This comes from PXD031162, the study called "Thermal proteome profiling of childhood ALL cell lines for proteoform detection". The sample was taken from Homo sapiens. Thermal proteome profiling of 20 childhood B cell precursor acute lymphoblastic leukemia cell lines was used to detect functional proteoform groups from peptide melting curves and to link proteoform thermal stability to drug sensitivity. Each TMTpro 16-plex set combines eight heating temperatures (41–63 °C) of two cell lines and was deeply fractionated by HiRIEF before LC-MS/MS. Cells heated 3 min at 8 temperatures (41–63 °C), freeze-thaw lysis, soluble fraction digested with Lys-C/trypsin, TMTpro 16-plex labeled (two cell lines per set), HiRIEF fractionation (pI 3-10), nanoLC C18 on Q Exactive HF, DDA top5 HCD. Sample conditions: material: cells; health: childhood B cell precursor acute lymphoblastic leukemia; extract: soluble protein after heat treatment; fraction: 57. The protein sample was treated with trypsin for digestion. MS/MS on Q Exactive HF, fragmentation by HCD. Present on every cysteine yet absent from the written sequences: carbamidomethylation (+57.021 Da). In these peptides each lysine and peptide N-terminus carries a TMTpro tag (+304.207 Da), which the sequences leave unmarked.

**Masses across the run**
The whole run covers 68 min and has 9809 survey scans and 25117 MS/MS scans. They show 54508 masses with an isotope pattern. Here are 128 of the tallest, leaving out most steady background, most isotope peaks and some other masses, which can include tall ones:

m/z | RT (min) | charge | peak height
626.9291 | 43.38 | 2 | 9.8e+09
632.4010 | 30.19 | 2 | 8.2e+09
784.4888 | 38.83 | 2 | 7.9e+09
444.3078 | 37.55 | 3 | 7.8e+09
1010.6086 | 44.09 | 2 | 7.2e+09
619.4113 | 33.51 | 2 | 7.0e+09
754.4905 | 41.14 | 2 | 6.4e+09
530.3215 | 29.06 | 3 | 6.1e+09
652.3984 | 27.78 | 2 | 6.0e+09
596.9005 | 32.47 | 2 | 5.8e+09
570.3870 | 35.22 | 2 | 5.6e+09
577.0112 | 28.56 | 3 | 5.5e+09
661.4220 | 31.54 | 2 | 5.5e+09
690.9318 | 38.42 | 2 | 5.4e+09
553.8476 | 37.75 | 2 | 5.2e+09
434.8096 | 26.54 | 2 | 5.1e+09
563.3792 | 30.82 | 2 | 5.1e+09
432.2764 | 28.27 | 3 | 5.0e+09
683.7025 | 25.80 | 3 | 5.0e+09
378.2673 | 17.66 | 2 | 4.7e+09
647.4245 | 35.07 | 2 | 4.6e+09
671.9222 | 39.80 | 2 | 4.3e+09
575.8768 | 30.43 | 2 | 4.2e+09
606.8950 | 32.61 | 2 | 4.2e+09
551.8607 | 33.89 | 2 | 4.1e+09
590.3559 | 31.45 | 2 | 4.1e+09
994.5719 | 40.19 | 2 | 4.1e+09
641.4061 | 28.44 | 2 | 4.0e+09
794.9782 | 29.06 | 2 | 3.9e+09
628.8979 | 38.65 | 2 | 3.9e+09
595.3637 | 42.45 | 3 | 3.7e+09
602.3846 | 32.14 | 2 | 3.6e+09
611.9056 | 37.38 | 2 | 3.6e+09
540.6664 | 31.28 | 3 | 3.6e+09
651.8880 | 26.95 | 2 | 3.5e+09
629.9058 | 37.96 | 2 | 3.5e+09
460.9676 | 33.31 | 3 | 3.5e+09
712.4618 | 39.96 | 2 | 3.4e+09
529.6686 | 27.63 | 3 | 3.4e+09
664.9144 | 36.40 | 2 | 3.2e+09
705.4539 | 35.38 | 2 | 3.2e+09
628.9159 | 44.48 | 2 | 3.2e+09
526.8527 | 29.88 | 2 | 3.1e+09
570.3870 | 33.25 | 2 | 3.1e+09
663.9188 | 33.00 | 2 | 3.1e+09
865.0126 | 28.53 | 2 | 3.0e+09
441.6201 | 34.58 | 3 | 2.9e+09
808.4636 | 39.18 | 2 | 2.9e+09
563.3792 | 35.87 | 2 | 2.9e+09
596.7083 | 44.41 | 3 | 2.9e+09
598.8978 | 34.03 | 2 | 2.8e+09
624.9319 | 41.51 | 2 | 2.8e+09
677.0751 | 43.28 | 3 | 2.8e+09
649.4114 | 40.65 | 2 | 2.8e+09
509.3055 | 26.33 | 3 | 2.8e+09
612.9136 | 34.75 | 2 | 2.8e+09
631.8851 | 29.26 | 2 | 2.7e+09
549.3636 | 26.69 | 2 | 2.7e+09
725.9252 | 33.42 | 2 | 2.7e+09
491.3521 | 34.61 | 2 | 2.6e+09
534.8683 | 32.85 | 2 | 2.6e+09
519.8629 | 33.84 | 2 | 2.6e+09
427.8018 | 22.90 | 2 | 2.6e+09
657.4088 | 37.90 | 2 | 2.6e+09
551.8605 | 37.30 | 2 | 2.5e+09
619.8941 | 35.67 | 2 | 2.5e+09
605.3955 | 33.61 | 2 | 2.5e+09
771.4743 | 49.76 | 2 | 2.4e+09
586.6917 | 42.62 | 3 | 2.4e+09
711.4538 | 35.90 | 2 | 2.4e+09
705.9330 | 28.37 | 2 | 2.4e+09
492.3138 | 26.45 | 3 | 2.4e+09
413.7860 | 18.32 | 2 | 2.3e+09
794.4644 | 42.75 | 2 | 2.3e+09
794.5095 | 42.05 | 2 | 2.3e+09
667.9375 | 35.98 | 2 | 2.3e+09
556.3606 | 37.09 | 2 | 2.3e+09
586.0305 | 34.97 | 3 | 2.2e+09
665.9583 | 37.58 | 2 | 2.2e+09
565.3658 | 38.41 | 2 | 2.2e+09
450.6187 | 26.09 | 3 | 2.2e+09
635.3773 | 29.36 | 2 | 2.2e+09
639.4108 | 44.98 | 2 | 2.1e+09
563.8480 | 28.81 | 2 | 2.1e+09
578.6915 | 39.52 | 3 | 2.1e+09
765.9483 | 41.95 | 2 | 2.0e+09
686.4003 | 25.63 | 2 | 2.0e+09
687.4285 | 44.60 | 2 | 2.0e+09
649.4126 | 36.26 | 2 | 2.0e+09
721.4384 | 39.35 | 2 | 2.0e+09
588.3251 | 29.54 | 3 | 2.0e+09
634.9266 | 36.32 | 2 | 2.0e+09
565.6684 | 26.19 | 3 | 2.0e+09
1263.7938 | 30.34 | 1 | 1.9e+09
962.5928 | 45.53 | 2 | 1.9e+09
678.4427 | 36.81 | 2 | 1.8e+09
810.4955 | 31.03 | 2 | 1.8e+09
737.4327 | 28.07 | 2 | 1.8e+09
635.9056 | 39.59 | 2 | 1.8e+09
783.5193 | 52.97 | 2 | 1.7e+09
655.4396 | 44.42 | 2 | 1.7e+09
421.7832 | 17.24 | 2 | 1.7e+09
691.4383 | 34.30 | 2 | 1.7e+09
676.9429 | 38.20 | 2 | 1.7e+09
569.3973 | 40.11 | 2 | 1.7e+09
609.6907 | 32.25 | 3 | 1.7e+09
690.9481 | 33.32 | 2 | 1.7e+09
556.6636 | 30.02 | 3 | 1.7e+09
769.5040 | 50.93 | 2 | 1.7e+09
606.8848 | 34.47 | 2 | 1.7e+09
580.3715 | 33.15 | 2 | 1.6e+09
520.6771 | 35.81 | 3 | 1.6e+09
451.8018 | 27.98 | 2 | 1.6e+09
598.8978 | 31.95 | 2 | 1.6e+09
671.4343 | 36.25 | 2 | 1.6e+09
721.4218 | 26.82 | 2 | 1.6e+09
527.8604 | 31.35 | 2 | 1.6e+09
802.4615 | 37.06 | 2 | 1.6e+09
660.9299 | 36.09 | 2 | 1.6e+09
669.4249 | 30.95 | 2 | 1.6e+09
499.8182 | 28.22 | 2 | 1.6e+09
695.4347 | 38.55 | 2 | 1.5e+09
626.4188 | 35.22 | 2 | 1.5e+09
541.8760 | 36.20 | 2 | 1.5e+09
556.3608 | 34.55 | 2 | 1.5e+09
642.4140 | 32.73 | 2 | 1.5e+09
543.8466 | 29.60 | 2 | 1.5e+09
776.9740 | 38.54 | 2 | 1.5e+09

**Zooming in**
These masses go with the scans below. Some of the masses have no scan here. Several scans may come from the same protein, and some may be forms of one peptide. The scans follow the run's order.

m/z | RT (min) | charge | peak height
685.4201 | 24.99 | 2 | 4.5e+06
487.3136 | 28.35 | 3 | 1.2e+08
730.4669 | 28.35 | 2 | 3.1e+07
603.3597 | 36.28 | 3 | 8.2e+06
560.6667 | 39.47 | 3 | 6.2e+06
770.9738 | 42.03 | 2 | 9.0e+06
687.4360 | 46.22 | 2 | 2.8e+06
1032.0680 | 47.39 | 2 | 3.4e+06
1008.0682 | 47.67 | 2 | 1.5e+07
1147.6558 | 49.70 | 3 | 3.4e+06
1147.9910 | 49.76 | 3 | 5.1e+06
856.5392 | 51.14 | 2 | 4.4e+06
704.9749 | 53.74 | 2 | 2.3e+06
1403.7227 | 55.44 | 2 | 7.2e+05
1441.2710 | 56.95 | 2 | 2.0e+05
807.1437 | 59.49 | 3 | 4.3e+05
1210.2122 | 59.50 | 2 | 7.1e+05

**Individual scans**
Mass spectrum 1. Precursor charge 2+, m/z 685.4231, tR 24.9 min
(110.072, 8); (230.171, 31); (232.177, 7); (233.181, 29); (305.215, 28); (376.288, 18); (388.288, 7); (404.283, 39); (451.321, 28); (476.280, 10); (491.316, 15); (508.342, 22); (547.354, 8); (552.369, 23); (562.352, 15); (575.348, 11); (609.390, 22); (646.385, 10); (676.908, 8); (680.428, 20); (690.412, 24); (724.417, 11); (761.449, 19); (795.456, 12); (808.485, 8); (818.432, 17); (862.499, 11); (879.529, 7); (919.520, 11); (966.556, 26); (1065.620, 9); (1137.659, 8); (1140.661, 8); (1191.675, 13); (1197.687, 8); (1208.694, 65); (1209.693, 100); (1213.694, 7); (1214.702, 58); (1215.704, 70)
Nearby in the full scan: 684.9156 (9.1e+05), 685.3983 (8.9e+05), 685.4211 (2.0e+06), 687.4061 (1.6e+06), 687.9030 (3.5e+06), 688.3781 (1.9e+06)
Peak labels: 451.321 is y1 | 508.342 is y2 | 609.390 is y3 | 680.428 is y4 | 808.485 is y5 | 879.529 is y6 | 966.556 is y7 | 404.283 is b1 | 491.316 is b2 | 562.352 is b3 | 690.412 is b4 | 761.449 is b5 | 862.499 is b6 | 919.520 is b7 | 376.288 is a1 | 676.908 is parent-NH3^2 | 305.215 is intact tag
Proposed peptide: VSAQATGK
Certainty: 0.99
From: Alanine--tRNA ligase, cytoplasmic (AARS1, P49588)

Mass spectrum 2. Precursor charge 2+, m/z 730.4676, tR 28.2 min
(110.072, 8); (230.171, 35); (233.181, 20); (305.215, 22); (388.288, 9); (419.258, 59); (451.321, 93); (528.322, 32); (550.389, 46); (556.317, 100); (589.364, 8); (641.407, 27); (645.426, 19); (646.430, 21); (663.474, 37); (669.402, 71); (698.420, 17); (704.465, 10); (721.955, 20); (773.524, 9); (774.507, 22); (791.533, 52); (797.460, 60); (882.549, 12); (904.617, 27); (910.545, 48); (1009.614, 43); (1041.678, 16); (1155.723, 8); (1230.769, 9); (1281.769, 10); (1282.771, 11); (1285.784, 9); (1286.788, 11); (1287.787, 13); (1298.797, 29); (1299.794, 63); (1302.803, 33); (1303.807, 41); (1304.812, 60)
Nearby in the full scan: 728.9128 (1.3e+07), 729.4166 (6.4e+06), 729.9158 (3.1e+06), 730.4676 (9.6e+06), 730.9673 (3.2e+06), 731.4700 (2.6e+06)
Peak labels: 451.321 is y1 | 550.389 is y2 | 663.474 is y3 | 791.533 is y4 | 904.617 is y5 | 1041.678 is y6 | 419.258 is b1 | 556.317 is b2 | 669.402 is b3 | 797.460 is b4 | 910.545 is b5 | 1009.614 is b6 | 773.524 is y4-H2O | 774.507 is y4-NH3 | 528.322 is a2 | 641.407 is a3 | 882.549 is a5 | 721.955 is parent-NH3^2 | 110.072 is Imm-H | 305.215 is intact tag
Proposed peptide: NHIQLVK
Certainty: 0.99
From: Diablo IAP-binding mitochondrial protein (DIABLO, Q9NR28)

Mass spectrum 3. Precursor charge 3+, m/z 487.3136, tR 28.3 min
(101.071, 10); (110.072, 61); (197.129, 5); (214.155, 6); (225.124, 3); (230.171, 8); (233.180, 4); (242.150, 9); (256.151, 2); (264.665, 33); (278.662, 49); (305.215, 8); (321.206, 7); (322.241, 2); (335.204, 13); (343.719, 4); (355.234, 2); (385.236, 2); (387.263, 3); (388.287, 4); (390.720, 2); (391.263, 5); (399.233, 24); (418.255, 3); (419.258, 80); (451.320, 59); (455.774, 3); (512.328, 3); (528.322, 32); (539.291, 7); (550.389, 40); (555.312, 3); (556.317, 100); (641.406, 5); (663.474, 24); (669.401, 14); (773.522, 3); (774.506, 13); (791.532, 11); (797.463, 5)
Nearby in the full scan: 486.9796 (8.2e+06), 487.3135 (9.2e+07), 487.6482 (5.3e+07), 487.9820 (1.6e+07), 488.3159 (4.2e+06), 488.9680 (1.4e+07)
Same neutral mass as scan 2, at another charge and at about the same time. Recurring here: scan 2's b1, b2, b3, b4, y1, y2, y3 and y4.
Peak labels: 451.320 is y1 | 550.389 is y2 | 663.474 is y3 | 791.532 is y4 | 419.258 is b1 | 556.317 is b2 | 278.662 is b2^2 | 669.401 is b3 | 335.204 is b3^2 | 797.463 is b4 | 399.233 is b4^2 | 455.774 is b5^2 | 773.522 is y4-H2O | 774.506 is y4-NH3 | 539.291 is b2-NH3 | 390.720 is b4-NH3^2 | 391.263 is a1 | 528.322 is a2 | 641.406 is a3 | 214.155 is int IQ-CO | 242.150 is int IQ | 355.234 is int IQL | 101.071 is Imm-Q | 110.072 is Imm-H | 305.215 is intact tag
Proposed peptide: NHIQLVK
Certainty: 0.99
From: Diablo IAP-binding mitochondrial protein (DIABLO, Q9NR28)

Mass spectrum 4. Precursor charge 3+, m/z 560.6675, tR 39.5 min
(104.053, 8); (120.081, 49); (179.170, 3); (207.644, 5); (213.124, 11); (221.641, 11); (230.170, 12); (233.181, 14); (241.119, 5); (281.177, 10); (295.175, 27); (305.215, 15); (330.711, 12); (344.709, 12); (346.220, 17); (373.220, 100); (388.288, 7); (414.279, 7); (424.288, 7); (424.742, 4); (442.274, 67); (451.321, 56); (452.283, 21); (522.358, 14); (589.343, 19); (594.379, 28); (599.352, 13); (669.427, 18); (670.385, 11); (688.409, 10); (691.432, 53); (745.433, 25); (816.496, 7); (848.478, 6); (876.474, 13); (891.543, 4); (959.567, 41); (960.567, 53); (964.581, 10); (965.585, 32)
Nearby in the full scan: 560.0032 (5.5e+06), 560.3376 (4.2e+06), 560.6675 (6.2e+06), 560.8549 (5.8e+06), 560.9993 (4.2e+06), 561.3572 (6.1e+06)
Peak labels: 451.321 is y1 | 594.379 is y2 | 691.432 is y3 | 346.220 is y3^2 | 442.274 is b1 | 221.641 is b1^2 | 589.343 is b2 | 295.175 is b2^2 | 688.409 is b3 | 344.709 is b3^2 | 745.433 is b4 | 373.220 is b4^2 | 876.474 is b5 | 414.279 is a1 | 848.478 is a5 | 213.124 is int PE[+14.0157]-CO | 241.119 is int PE[+14.0157] | 104.053 is Imm-M | 120.081 is Imm-F | 305.215 is intact tag
Proposed peptide: HFVGMLPE[+14.0157]K
Certainty: 0.90
From: Destrin (DSTN, P60981)

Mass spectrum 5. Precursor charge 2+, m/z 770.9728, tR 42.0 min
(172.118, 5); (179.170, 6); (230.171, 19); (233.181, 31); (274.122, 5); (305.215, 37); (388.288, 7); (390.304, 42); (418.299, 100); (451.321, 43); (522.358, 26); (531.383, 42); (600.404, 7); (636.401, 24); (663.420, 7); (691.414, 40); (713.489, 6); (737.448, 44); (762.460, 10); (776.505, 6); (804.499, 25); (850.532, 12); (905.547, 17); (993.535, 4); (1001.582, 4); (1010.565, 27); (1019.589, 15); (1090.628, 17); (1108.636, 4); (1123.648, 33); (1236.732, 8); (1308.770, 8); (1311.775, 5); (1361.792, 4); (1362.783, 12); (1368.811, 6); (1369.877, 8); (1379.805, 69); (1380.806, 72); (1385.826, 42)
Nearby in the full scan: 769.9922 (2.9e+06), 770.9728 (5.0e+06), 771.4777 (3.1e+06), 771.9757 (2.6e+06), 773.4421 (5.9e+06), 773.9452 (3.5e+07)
Peak labels: 451.321 is y1 | 522.358 is y2 | 636.401 is y3 | 737.448 is y4 | 850.532 is y5 | 1010.565 is y6 | 1123.648 is y7 | 418.299 is b1 | 531.383 is b2 | 691.414 is b3 | 804.499 is b4 | 905.547 is b5 | 1019.589 is b6 | 1090.628 is b7 | 993.535 is y6-NH3 | 1001.582 is b6-H2O | 390.304 is a1 | 663.420 is a3 | 776.505 is a4 | 762.460 is parent-NH3^2 | 274.122 is int IC | 305.215 is intact tag
Proposed peptide: IICITNAK
Certainty: 0.99
From: Integrator complex subunit 13 (INTS13, Q9NVM9)

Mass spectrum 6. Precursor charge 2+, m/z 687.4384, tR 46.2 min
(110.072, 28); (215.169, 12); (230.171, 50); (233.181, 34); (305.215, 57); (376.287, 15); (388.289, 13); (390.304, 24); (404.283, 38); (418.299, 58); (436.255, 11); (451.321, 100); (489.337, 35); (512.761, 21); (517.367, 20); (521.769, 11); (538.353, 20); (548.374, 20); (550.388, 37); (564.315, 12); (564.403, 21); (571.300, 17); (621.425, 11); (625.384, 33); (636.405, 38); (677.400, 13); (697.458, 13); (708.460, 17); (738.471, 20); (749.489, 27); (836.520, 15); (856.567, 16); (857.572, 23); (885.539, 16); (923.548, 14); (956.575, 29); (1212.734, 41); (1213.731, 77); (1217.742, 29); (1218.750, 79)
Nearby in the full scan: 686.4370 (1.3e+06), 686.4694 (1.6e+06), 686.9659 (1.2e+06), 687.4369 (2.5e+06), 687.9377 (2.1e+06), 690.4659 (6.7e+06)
Peak labels: 451.321 is y1 | 538.353 is y2 | 625.384 is y3 | 738.471 is y4 | 885.539 is y5 | 956.575 is y6 | 418.299 is b1 | 489.337 is b2 | 636.405 is b3 | 749.489 is b4 | 836.520 is b5 | 923.548 is b6 | 390.304 is a1 | 305.215 is intact tag
Proposed peptide: LAFLSSK
Certainty: 0.99
From: Cytosolic arginine sensor for mTORC1 subunit 2 (CASTOR2, A6NHX0)

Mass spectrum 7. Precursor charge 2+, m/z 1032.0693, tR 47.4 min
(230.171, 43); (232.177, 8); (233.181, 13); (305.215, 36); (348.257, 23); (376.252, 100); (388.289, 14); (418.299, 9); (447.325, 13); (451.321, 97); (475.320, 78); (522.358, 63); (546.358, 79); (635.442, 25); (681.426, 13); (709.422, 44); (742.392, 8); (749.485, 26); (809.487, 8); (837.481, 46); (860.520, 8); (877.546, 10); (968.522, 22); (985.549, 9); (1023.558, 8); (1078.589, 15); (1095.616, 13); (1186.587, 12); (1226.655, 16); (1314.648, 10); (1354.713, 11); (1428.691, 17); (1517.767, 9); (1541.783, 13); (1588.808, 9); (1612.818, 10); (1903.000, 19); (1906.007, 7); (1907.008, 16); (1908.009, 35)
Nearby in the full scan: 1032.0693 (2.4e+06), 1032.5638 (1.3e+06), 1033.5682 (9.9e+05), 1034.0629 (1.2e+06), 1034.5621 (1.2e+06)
Peak labels: 451.321 is y1 | 522.358 is y2 | 635.442 is y3 | 749.485 is y4 | 877.546 is y5 | 1095.616 is y6 | 1226.655 is y7 | 1354.713 is y8 | 1517.767 is y9 | 1588.808 is y10 | 376.252 is b1 | 475.320 is b2 | 546.358 is b3 | 709.422 is b4 | 837.481 is b5 | 968.522 is b6 | 1186.587 is b7 | 1314.648 is b8 | 1428.691 is b9 | 1541.783 is b10 | 1612.818 is b11 | 860.520 is y5-NH3 | 1078.589 is y6-NH3 | 348.257 is a1 | 447.325 is a2 | 681.426 is a4 | 809.487 is a5 | 1023.558 is parent-NH3^2 | 305.215 is intact tag
Proposed peptide: AVAYQMW[+31.9898]QNLAK
Certainty: 0.90
From: Marginal zone B- and B1-cell-specific protein (MZB1, Q8WU39)

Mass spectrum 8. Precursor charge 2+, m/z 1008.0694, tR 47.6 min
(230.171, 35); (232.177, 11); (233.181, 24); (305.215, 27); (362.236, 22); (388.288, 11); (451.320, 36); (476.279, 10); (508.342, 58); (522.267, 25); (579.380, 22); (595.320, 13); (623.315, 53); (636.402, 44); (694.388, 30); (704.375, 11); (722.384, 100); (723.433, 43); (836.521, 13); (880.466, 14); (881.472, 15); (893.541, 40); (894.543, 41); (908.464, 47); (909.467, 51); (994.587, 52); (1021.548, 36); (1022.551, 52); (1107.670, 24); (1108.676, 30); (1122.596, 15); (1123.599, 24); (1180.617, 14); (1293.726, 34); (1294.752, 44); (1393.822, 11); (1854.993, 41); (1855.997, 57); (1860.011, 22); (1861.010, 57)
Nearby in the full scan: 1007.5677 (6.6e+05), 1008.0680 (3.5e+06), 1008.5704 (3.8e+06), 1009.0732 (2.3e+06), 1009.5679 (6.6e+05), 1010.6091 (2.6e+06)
Peak labels: 451.320 is y1 | 508.342 is y2 | 579.380 is y3 | 636.402 is y4 | 723.433 is y5 | 836.521 is y6 | 893.541 is y7 | 994.587 is y8 | 1107.670 is y9 | 362.236 is b1 | 522.267 is b2 | 623.315 is b3 | 722.384 is b4 | 908.464 is b5 | 1021.548 is b6 | 1122.596 is b7 | 704.375 is b4-H2O | 595.320 is a3 | 694.388 is a4 | 880.466 is a5 | 305.215 is intact tag | 881.472 is a5 iso1 | 894.543 is y7 iso1 | 909.467 is b5 iso1 | 1108.676 is y9 iso1
Proposed peptide: GCTVWLTGLSGAGK
Certainty: 0.99
From: Bifunctional 3'-phosphoadenosine 5'-phosphosulfate synthase 1 (PAPSS1, O43252) (or a close relative)

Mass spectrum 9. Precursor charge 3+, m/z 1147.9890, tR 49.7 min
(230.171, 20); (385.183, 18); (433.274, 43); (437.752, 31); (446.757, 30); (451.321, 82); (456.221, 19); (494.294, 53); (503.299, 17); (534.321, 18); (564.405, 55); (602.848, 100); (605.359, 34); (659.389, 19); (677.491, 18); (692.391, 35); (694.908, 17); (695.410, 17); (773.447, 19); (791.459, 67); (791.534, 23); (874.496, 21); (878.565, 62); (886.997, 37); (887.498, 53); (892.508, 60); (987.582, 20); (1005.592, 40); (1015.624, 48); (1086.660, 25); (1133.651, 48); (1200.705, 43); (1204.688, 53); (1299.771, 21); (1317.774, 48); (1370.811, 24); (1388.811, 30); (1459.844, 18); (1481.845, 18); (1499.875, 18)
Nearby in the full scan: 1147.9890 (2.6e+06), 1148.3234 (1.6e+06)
Peak labels: 451.321 is y1 | 564.405 is y2 | 677.491 is y3 | 791.534 is y4 | 878.565 is y5 | 1015.624 is y6 | 1086.660 is y7 | 1200.705 is y8 | 1299.771 is y9 | 1370.811 is y10 | 433.274 is b1 | 534.321 is b2 | 605.359 is b3 | 692.391 is b4 | 791.459 is b5 | 892.508 is b6 | 1005.592 is b7 | 1133.651 is b8 | 1204.688 is b9 | 1317.774 is b10 | 1388.811 is b11 | 1459.844 is b12 | 1481.845 is y11-NH3 | 773.447 is b5-H2O | 874.496 is b6-H2O | 987.582 is b7-H2O | 385.183 is int AAQN
Proposed peptide: QTASVTLQAIAAQNAAVQAVNAHSNILK as its M+1 isotope
Certainty: 0.85
Lower-ranked matches: another sequence or form (0.15)
From: MICOS complex subunit MIC60 (IMMT, Q16891)

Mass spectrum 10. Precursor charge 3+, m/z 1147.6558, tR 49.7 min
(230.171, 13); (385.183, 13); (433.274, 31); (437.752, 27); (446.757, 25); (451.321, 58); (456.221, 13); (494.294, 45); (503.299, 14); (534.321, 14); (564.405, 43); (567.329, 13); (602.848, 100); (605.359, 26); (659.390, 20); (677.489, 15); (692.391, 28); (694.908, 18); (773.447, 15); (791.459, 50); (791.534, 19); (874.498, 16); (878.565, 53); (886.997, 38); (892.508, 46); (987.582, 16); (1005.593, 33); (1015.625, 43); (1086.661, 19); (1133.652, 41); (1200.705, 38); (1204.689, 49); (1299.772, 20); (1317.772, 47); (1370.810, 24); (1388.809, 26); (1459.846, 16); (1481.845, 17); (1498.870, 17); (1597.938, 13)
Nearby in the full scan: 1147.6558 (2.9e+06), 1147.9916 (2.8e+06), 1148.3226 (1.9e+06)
Peak labels: 451.321 is y1 | 564.405 is y2 | 677.489 is y3 | 791.534 is y4 | 878.565 is y5 | 1015.625 is y6 | 1086.661 is y7 | 1200.705 is y8 | 1299.772 is y9 | 1370.810 is y10 | 1498.870 is y11 | 1597.938 is y12 | 433.274 is b1 | 534.321 is b2 | 605.359 is b3 | 692.391 is b4 | 791.459 is b5 | 892.508 is b6 | 1005.593 is b7 | 1133.652 is b8 | 1204.689 is b9 | 1317.772 is b10 | 1388.809 is b11 | 1459.846 is b12 | 1481.845 is y11-NH3 | 773.447 is b5-H2O | 874.498 is b6-H2O | 987.582 is b7-H2O | 385.183 is int AAQN
Proposed peptide: QTASVTLQAIAAQNAAVQAVNAHSNILK
Certainty: 0.99
From: MICOS complex subunit MIC60 (IMMT, Q16891)

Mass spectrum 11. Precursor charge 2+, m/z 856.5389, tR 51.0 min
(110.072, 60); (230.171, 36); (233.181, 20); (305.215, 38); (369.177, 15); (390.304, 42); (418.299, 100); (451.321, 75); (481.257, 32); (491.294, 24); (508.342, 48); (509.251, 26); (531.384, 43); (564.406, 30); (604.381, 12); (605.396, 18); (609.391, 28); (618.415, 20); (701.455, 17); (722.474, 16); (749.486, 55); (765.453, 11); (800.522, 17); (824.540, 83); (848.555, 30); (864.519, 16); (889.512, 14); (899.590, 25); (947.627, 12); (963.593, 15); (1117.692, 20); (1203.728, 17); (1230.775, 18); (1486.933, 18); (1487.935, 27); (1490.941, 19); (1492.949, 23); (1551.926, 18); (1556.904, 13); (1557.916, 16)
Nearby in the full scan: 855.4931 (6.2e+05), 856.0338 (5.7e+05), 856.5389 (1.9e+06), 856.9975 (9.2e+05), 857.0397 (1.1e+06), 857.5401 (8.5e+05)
Peak labels: 451.321 is y1 | 564.406 is y2 | 749.486 is y4 | 848.555 is y5 | 947.627 is y6 | 418.299 is b1 | 531.384 is b2 | 618.415 is b3 | 765.453 is b4 | 864.519 is b5 | 963.593 is b6 | 1117.692 is y8-CH4SO | 1230.775 is y9-CH4SO | 701.455 is b4-CH4SO | 800.522 is b5-CH4SO | 899.590 is b6-CH4SO | 390.304 is a1 | 824.540 is parent-CH4SO^2 | 305.215 is intact tag
Proposed peptide: IISM[+15.9949]VVGQLK
Certainty: 0.99
From: Nuclear transport factor 2 (NUTF2, P61970)

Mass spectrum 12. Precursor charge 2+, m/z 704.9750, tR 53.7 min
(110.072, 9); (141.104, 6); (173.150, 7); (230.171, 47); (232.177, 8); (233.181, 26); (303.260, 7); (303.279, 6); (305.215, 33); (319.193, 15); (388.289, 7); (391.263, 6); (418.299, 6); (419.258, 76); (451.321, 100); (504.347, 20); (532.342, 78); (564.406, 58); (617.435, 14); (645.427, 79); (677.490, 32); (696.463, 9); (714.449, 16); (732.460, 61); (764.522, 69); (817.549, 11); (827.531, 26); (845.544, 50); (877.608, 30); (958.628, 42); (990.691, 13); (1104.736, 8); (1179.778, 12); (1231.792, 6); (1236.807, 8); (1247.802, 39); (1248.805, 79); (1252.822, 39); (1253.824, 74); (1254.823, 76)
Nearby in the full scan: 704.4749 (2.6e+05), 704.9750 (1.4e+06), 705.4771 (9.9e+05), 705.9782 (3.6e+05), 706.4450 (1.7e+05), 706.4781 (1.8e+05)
Peak labels: 451.321 is y1 | 564.406 is y2 | 677.490 is y3 | 764.522 is y4 | 877.608 is y5 | 990.691 is y6 | 419.258 is b1 | 532.342 is b2 | 645.427 is b3 | 732.460 is b4 | 845.544 is b5 | 958.628 is b6 | 714.449 is b4-H2O | 827.531 is b5-H2O | 391.263 is a1 | 504.347 is a2 | 617.435 is a3 | 817.549 is a5 | 696.463 is parent-NH3^2 | 305.215 is intact tag
Proposed peptide: NLLSLLK
Certainty: 0.99
From: Zinc finger E-box-binding homeobox 1 (ZEB1, P37275)

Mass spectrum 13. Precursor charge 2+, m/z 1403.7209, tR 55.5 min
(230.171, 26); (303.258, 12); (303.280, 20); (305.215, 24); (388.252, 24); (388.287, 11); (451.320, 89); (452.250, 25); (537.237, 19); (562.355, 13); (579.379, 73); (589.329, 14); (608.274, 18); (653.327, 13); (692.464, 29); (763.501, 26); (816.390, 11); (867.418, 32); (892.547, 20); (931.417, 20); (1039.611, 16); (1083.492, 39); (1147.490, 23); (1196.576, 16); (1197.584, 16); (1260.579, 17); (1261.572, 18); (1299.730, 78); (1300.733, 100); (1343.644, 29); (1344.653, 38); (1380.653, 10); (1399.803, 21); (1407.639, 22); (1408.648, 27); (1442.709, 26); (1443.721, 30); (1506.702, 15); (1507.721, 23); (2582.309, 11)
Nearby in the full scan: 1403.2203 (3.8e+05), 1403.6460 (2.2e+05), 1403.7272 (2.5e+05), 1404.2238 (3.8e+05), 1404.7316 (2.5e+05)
Peak labels: 451.320 is y1 | 579.379 is y2 | 692.464 is y3 | 763.501 is y4 | 892.547 is y5 | 1039.611 is y6 | 1299.730 is y8 | 452.250 is b1 | 653.327 is b3 | 816.390 is b4 | 931.417 is b5 | 1147.490 is b7 | 1260.579 is b8 | 1407.639 is b9 | 1506.702 is b10 | 562.355 is y2-NH3 | 589.329 is b3-CH4SO | 867.418 is b5-CH4SO | 1083.492 is b7-CH4SO | 1196.576 is b8-CH4SO | 1343.644 is b9-CH4SO | 1442.709 is b10-CH4SO | 537.237 is int PYFE | 608.274 is int PYFEA | 305.215 is intact tag | 1197.584 is b8-CH4SO iso1 | 1261.572 is b8 iso1 | 1300.733 is y8 iso1 | 1344.653 is b9-CH4SO iso1 | 1408.648 is b9 iso1 | 1443.721 is b10-CH4SO iso1
Proposed peptide: M[+15.9949]SNYDTDLFVPYFEAIQK as its M+1 isotope
Certainty: 0.99
From: Alanine--tRNA ligase, cytoplasmic (AARS1, P49588)

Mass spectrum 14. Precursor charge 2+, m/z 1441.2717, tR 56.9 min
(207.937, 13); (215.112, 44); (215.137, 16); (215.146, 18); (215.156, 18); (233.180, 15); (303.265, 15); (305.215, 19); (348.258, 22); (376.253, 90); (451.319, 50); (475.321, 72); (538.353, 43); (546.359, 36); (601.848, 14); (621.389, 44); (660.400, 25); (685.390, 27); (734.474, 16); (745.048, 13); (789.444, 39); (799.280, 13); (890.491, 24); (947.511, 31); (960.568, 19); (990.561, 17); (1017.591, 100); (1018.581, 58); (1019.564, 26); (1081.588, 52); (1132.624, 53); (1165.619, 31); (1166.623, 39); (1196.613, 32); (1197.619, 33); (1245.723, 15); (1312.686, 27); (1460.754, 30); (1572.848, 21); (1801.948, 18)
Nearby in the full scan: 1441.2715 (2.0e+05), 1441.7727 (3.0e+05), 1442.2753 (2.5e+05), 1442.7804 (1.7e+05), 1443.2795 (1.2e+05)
Peak labels: 451.319 is y1 | 538.353 is y2 | 685.390 is y3 | 1081.588 is y7 | 1196.613 is y8 | 376.253 is b1 | 475.321 is b2 | 546.359 is b3 | 660.400 is b4 | 789.444 is b5 | 890.491 is b6 | 947.511 is b7 | 1165.619 is b9 | 1312.686 is b10 | 1572.848 is b12 | 621.389 is y3-CH4SO | 734.474 is y4-CH4SO | 960.568 is y6-CH4SO | 1017.591 is y7-CH4SO | 1132.624 is y8-CH4SO | 348.258 is a1 | 305.215 is intact tag | 1166.623 is b9 iso1 | 1197.619 is y8 iso1
Proposed peptide: AVANETGAFFFLIN[+0.9840]GPEIM[+15.9949]SK
Certainty: 0.90
From: Transitional endoplasmic reticulum ATPase (VCP, P55072)

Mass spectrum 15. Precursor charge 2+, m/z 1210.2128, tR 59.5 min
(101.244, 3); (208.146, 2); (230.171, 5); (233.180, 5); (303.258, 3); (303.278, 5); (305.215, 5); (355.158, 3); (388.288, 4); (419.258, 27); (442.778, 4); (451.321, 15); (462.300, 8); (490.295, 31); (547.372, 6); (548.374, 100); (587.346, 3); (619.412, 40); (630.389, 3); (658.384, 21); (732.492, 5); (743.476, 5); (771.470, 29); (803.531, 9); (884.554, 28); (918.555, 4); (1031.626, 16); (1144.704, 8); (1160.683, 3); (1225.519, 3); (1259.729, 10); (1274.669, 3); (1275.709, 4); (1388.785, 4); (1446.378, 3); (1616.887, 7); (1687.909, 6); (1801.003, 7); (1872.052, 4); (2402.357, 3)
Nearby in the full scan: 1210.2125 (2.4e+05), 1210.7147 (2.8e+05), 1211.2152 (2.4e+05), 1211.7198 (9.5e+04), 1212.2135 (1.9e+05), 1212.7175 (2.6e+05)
Peak labels: 451.321 is y1 | 548.374 is y2 | 619.412 is y3 | 732.492 is y4 | 803.531 is y5 | 918.555 is y6 | 1160.683 is y8 | 1275.709 is y9 | 419.258 is b1 | 490.295 is b2 | 587.346 is b3 | 658.384 is b4 | 771.470 is b5 | 884.554 is b6 | 1031.626 is b7 | 1144.704 is b8 | 1259.729 is b9 | 1388.785 is b10 | 1616.887 is b12 | 1687.909 is b13 | 1801.003 is b14 | 1872.052 is b15 | 462.300 is a2 | 630.389 is a4 | 743.476 is a5 | 305.215 is intact tag
Proposed peptide: NAPAIIFIDELDAIAPK
Certainty: 0.99
From: Transitional endoplasmic reticulum ATPase (VCP, P55072)

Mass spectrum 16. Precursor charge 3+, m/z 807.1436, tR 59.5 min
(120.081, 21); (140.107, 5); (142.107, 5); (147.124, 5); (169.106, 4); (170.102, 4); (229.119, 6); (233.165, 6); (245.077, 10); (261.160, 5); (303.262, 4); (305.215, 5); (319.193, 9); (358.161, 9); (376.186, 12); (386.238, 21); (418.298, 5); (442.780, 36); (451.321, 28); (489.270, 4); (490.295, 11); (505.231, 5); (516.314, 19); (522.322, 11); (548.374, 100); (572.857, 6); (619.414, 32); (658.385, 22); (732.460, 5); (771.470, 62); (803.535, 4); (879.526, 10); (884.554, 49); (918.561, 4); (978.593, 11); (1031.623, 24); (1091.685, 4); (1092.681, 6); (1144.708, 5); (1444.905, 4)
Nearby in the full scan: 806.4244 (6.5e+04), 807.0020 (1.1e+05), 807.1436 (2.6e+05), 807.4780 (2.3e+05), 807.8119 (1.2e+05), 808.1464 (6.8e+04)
The same neutral mass as scan 15, in a different charge state and at about the same time. The peaks in common include scan 15's b6, b7, b8, y1, y2, y3, y5 and y6.
Peak labels: 451.321 is y1 | 548.374 is y2 | 619.414 is y3 | 803.535 is y5 | 918.561 is y6 | 490.295 is b2 | 658.385 is b4 | 771.470 is b5 | 884.554 is b6 | 1031.623 is b7 | 1144.708 is b8 | 229.119 is int ID | 233.165 is int IF-CO | 245.077 is int DE | 261.160 is int IF | 358.161 is int IDE | 376.186 is int FID | 489.270 is int IFID | 505.231 is int FIDE | 120.081 is Imm-F | 305.215 is intact tag
Proposed peptide: NAPAIIFIDELDAIAPK
Certainty: 0.99
From: Transitional endoplasmic reticulum ATPase (VCP, P55072)

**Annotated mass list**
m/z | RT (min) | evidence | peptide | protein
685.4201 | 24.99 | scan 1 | VSAQATGK | AARS1
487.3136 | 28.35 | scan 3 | NHIQLVK | DIABLO
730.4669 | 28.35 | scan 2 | NHIQLVK | DIABLO
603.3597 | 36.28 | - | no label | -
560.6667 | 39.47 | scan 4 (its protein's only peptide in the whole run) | HFVGMLPE[+14.0157]K | DSTN (rests on one peptide)
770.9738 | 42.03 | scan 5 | IICITNAK | INTS13
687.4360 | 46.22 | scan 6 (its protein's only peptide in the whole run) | LAFLSSK | CASTOR2 (rests on one peptide)
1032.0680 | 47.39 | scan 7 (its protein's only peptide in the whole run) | AVAYQMW[+31.9898]QNLAK | MZB1 (rests on one peptide)
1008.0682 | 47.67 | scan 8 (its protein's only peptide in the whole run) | GCTVWLTGLSGAGK | PAPSS1 (or a close relative) (rests on one peptide)
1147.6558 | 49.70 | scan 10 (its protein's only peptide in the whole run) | QTASVTLQAIAAQNAAVQAVNAHSNILK | IMMT (rests on one peptide)
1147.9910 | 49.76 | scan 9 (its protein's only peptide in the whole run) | QTASVTLQAIAAQNAAVQAVNAHSNILK as its M+1 isotope | IMMT (rests on one peptide)
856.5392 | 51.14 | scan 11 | IISM[+15.9949]VVGQLK | NUTF2
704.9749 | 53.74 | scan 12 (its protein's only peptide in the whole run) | NLLSLLK | ZEB1 (rests on one peptide)
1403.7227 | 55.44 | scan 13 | M[+15.9949]SNYDTDLFVPYFEAIQK as its M+1 isotope | AARS1
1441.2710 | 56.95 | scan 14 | AVANETGAFFFLIN[+0.9840]GPEIM[+15.9949]SK | VCP
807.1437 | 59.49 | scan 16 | NAPAIIFIDELDAIAPK | VCP
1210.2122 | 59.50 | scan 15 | NAPAIIFIDELDAIAPK | VCP

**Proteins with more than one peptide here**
- Scans 1 and 13: 2 peptides of Alanine--tRNA ligase, cytoplasmic (AARS1, P49588). These scans cover residues 255-272 and 936-943 of its 968 residues.
- Scans 14, 15 and 16: 2 peptides of Transitional endoplasmic reticulum ATPase (VCP, P55072). These scans cover residues 257-277 and 296-312 of its 806 residues.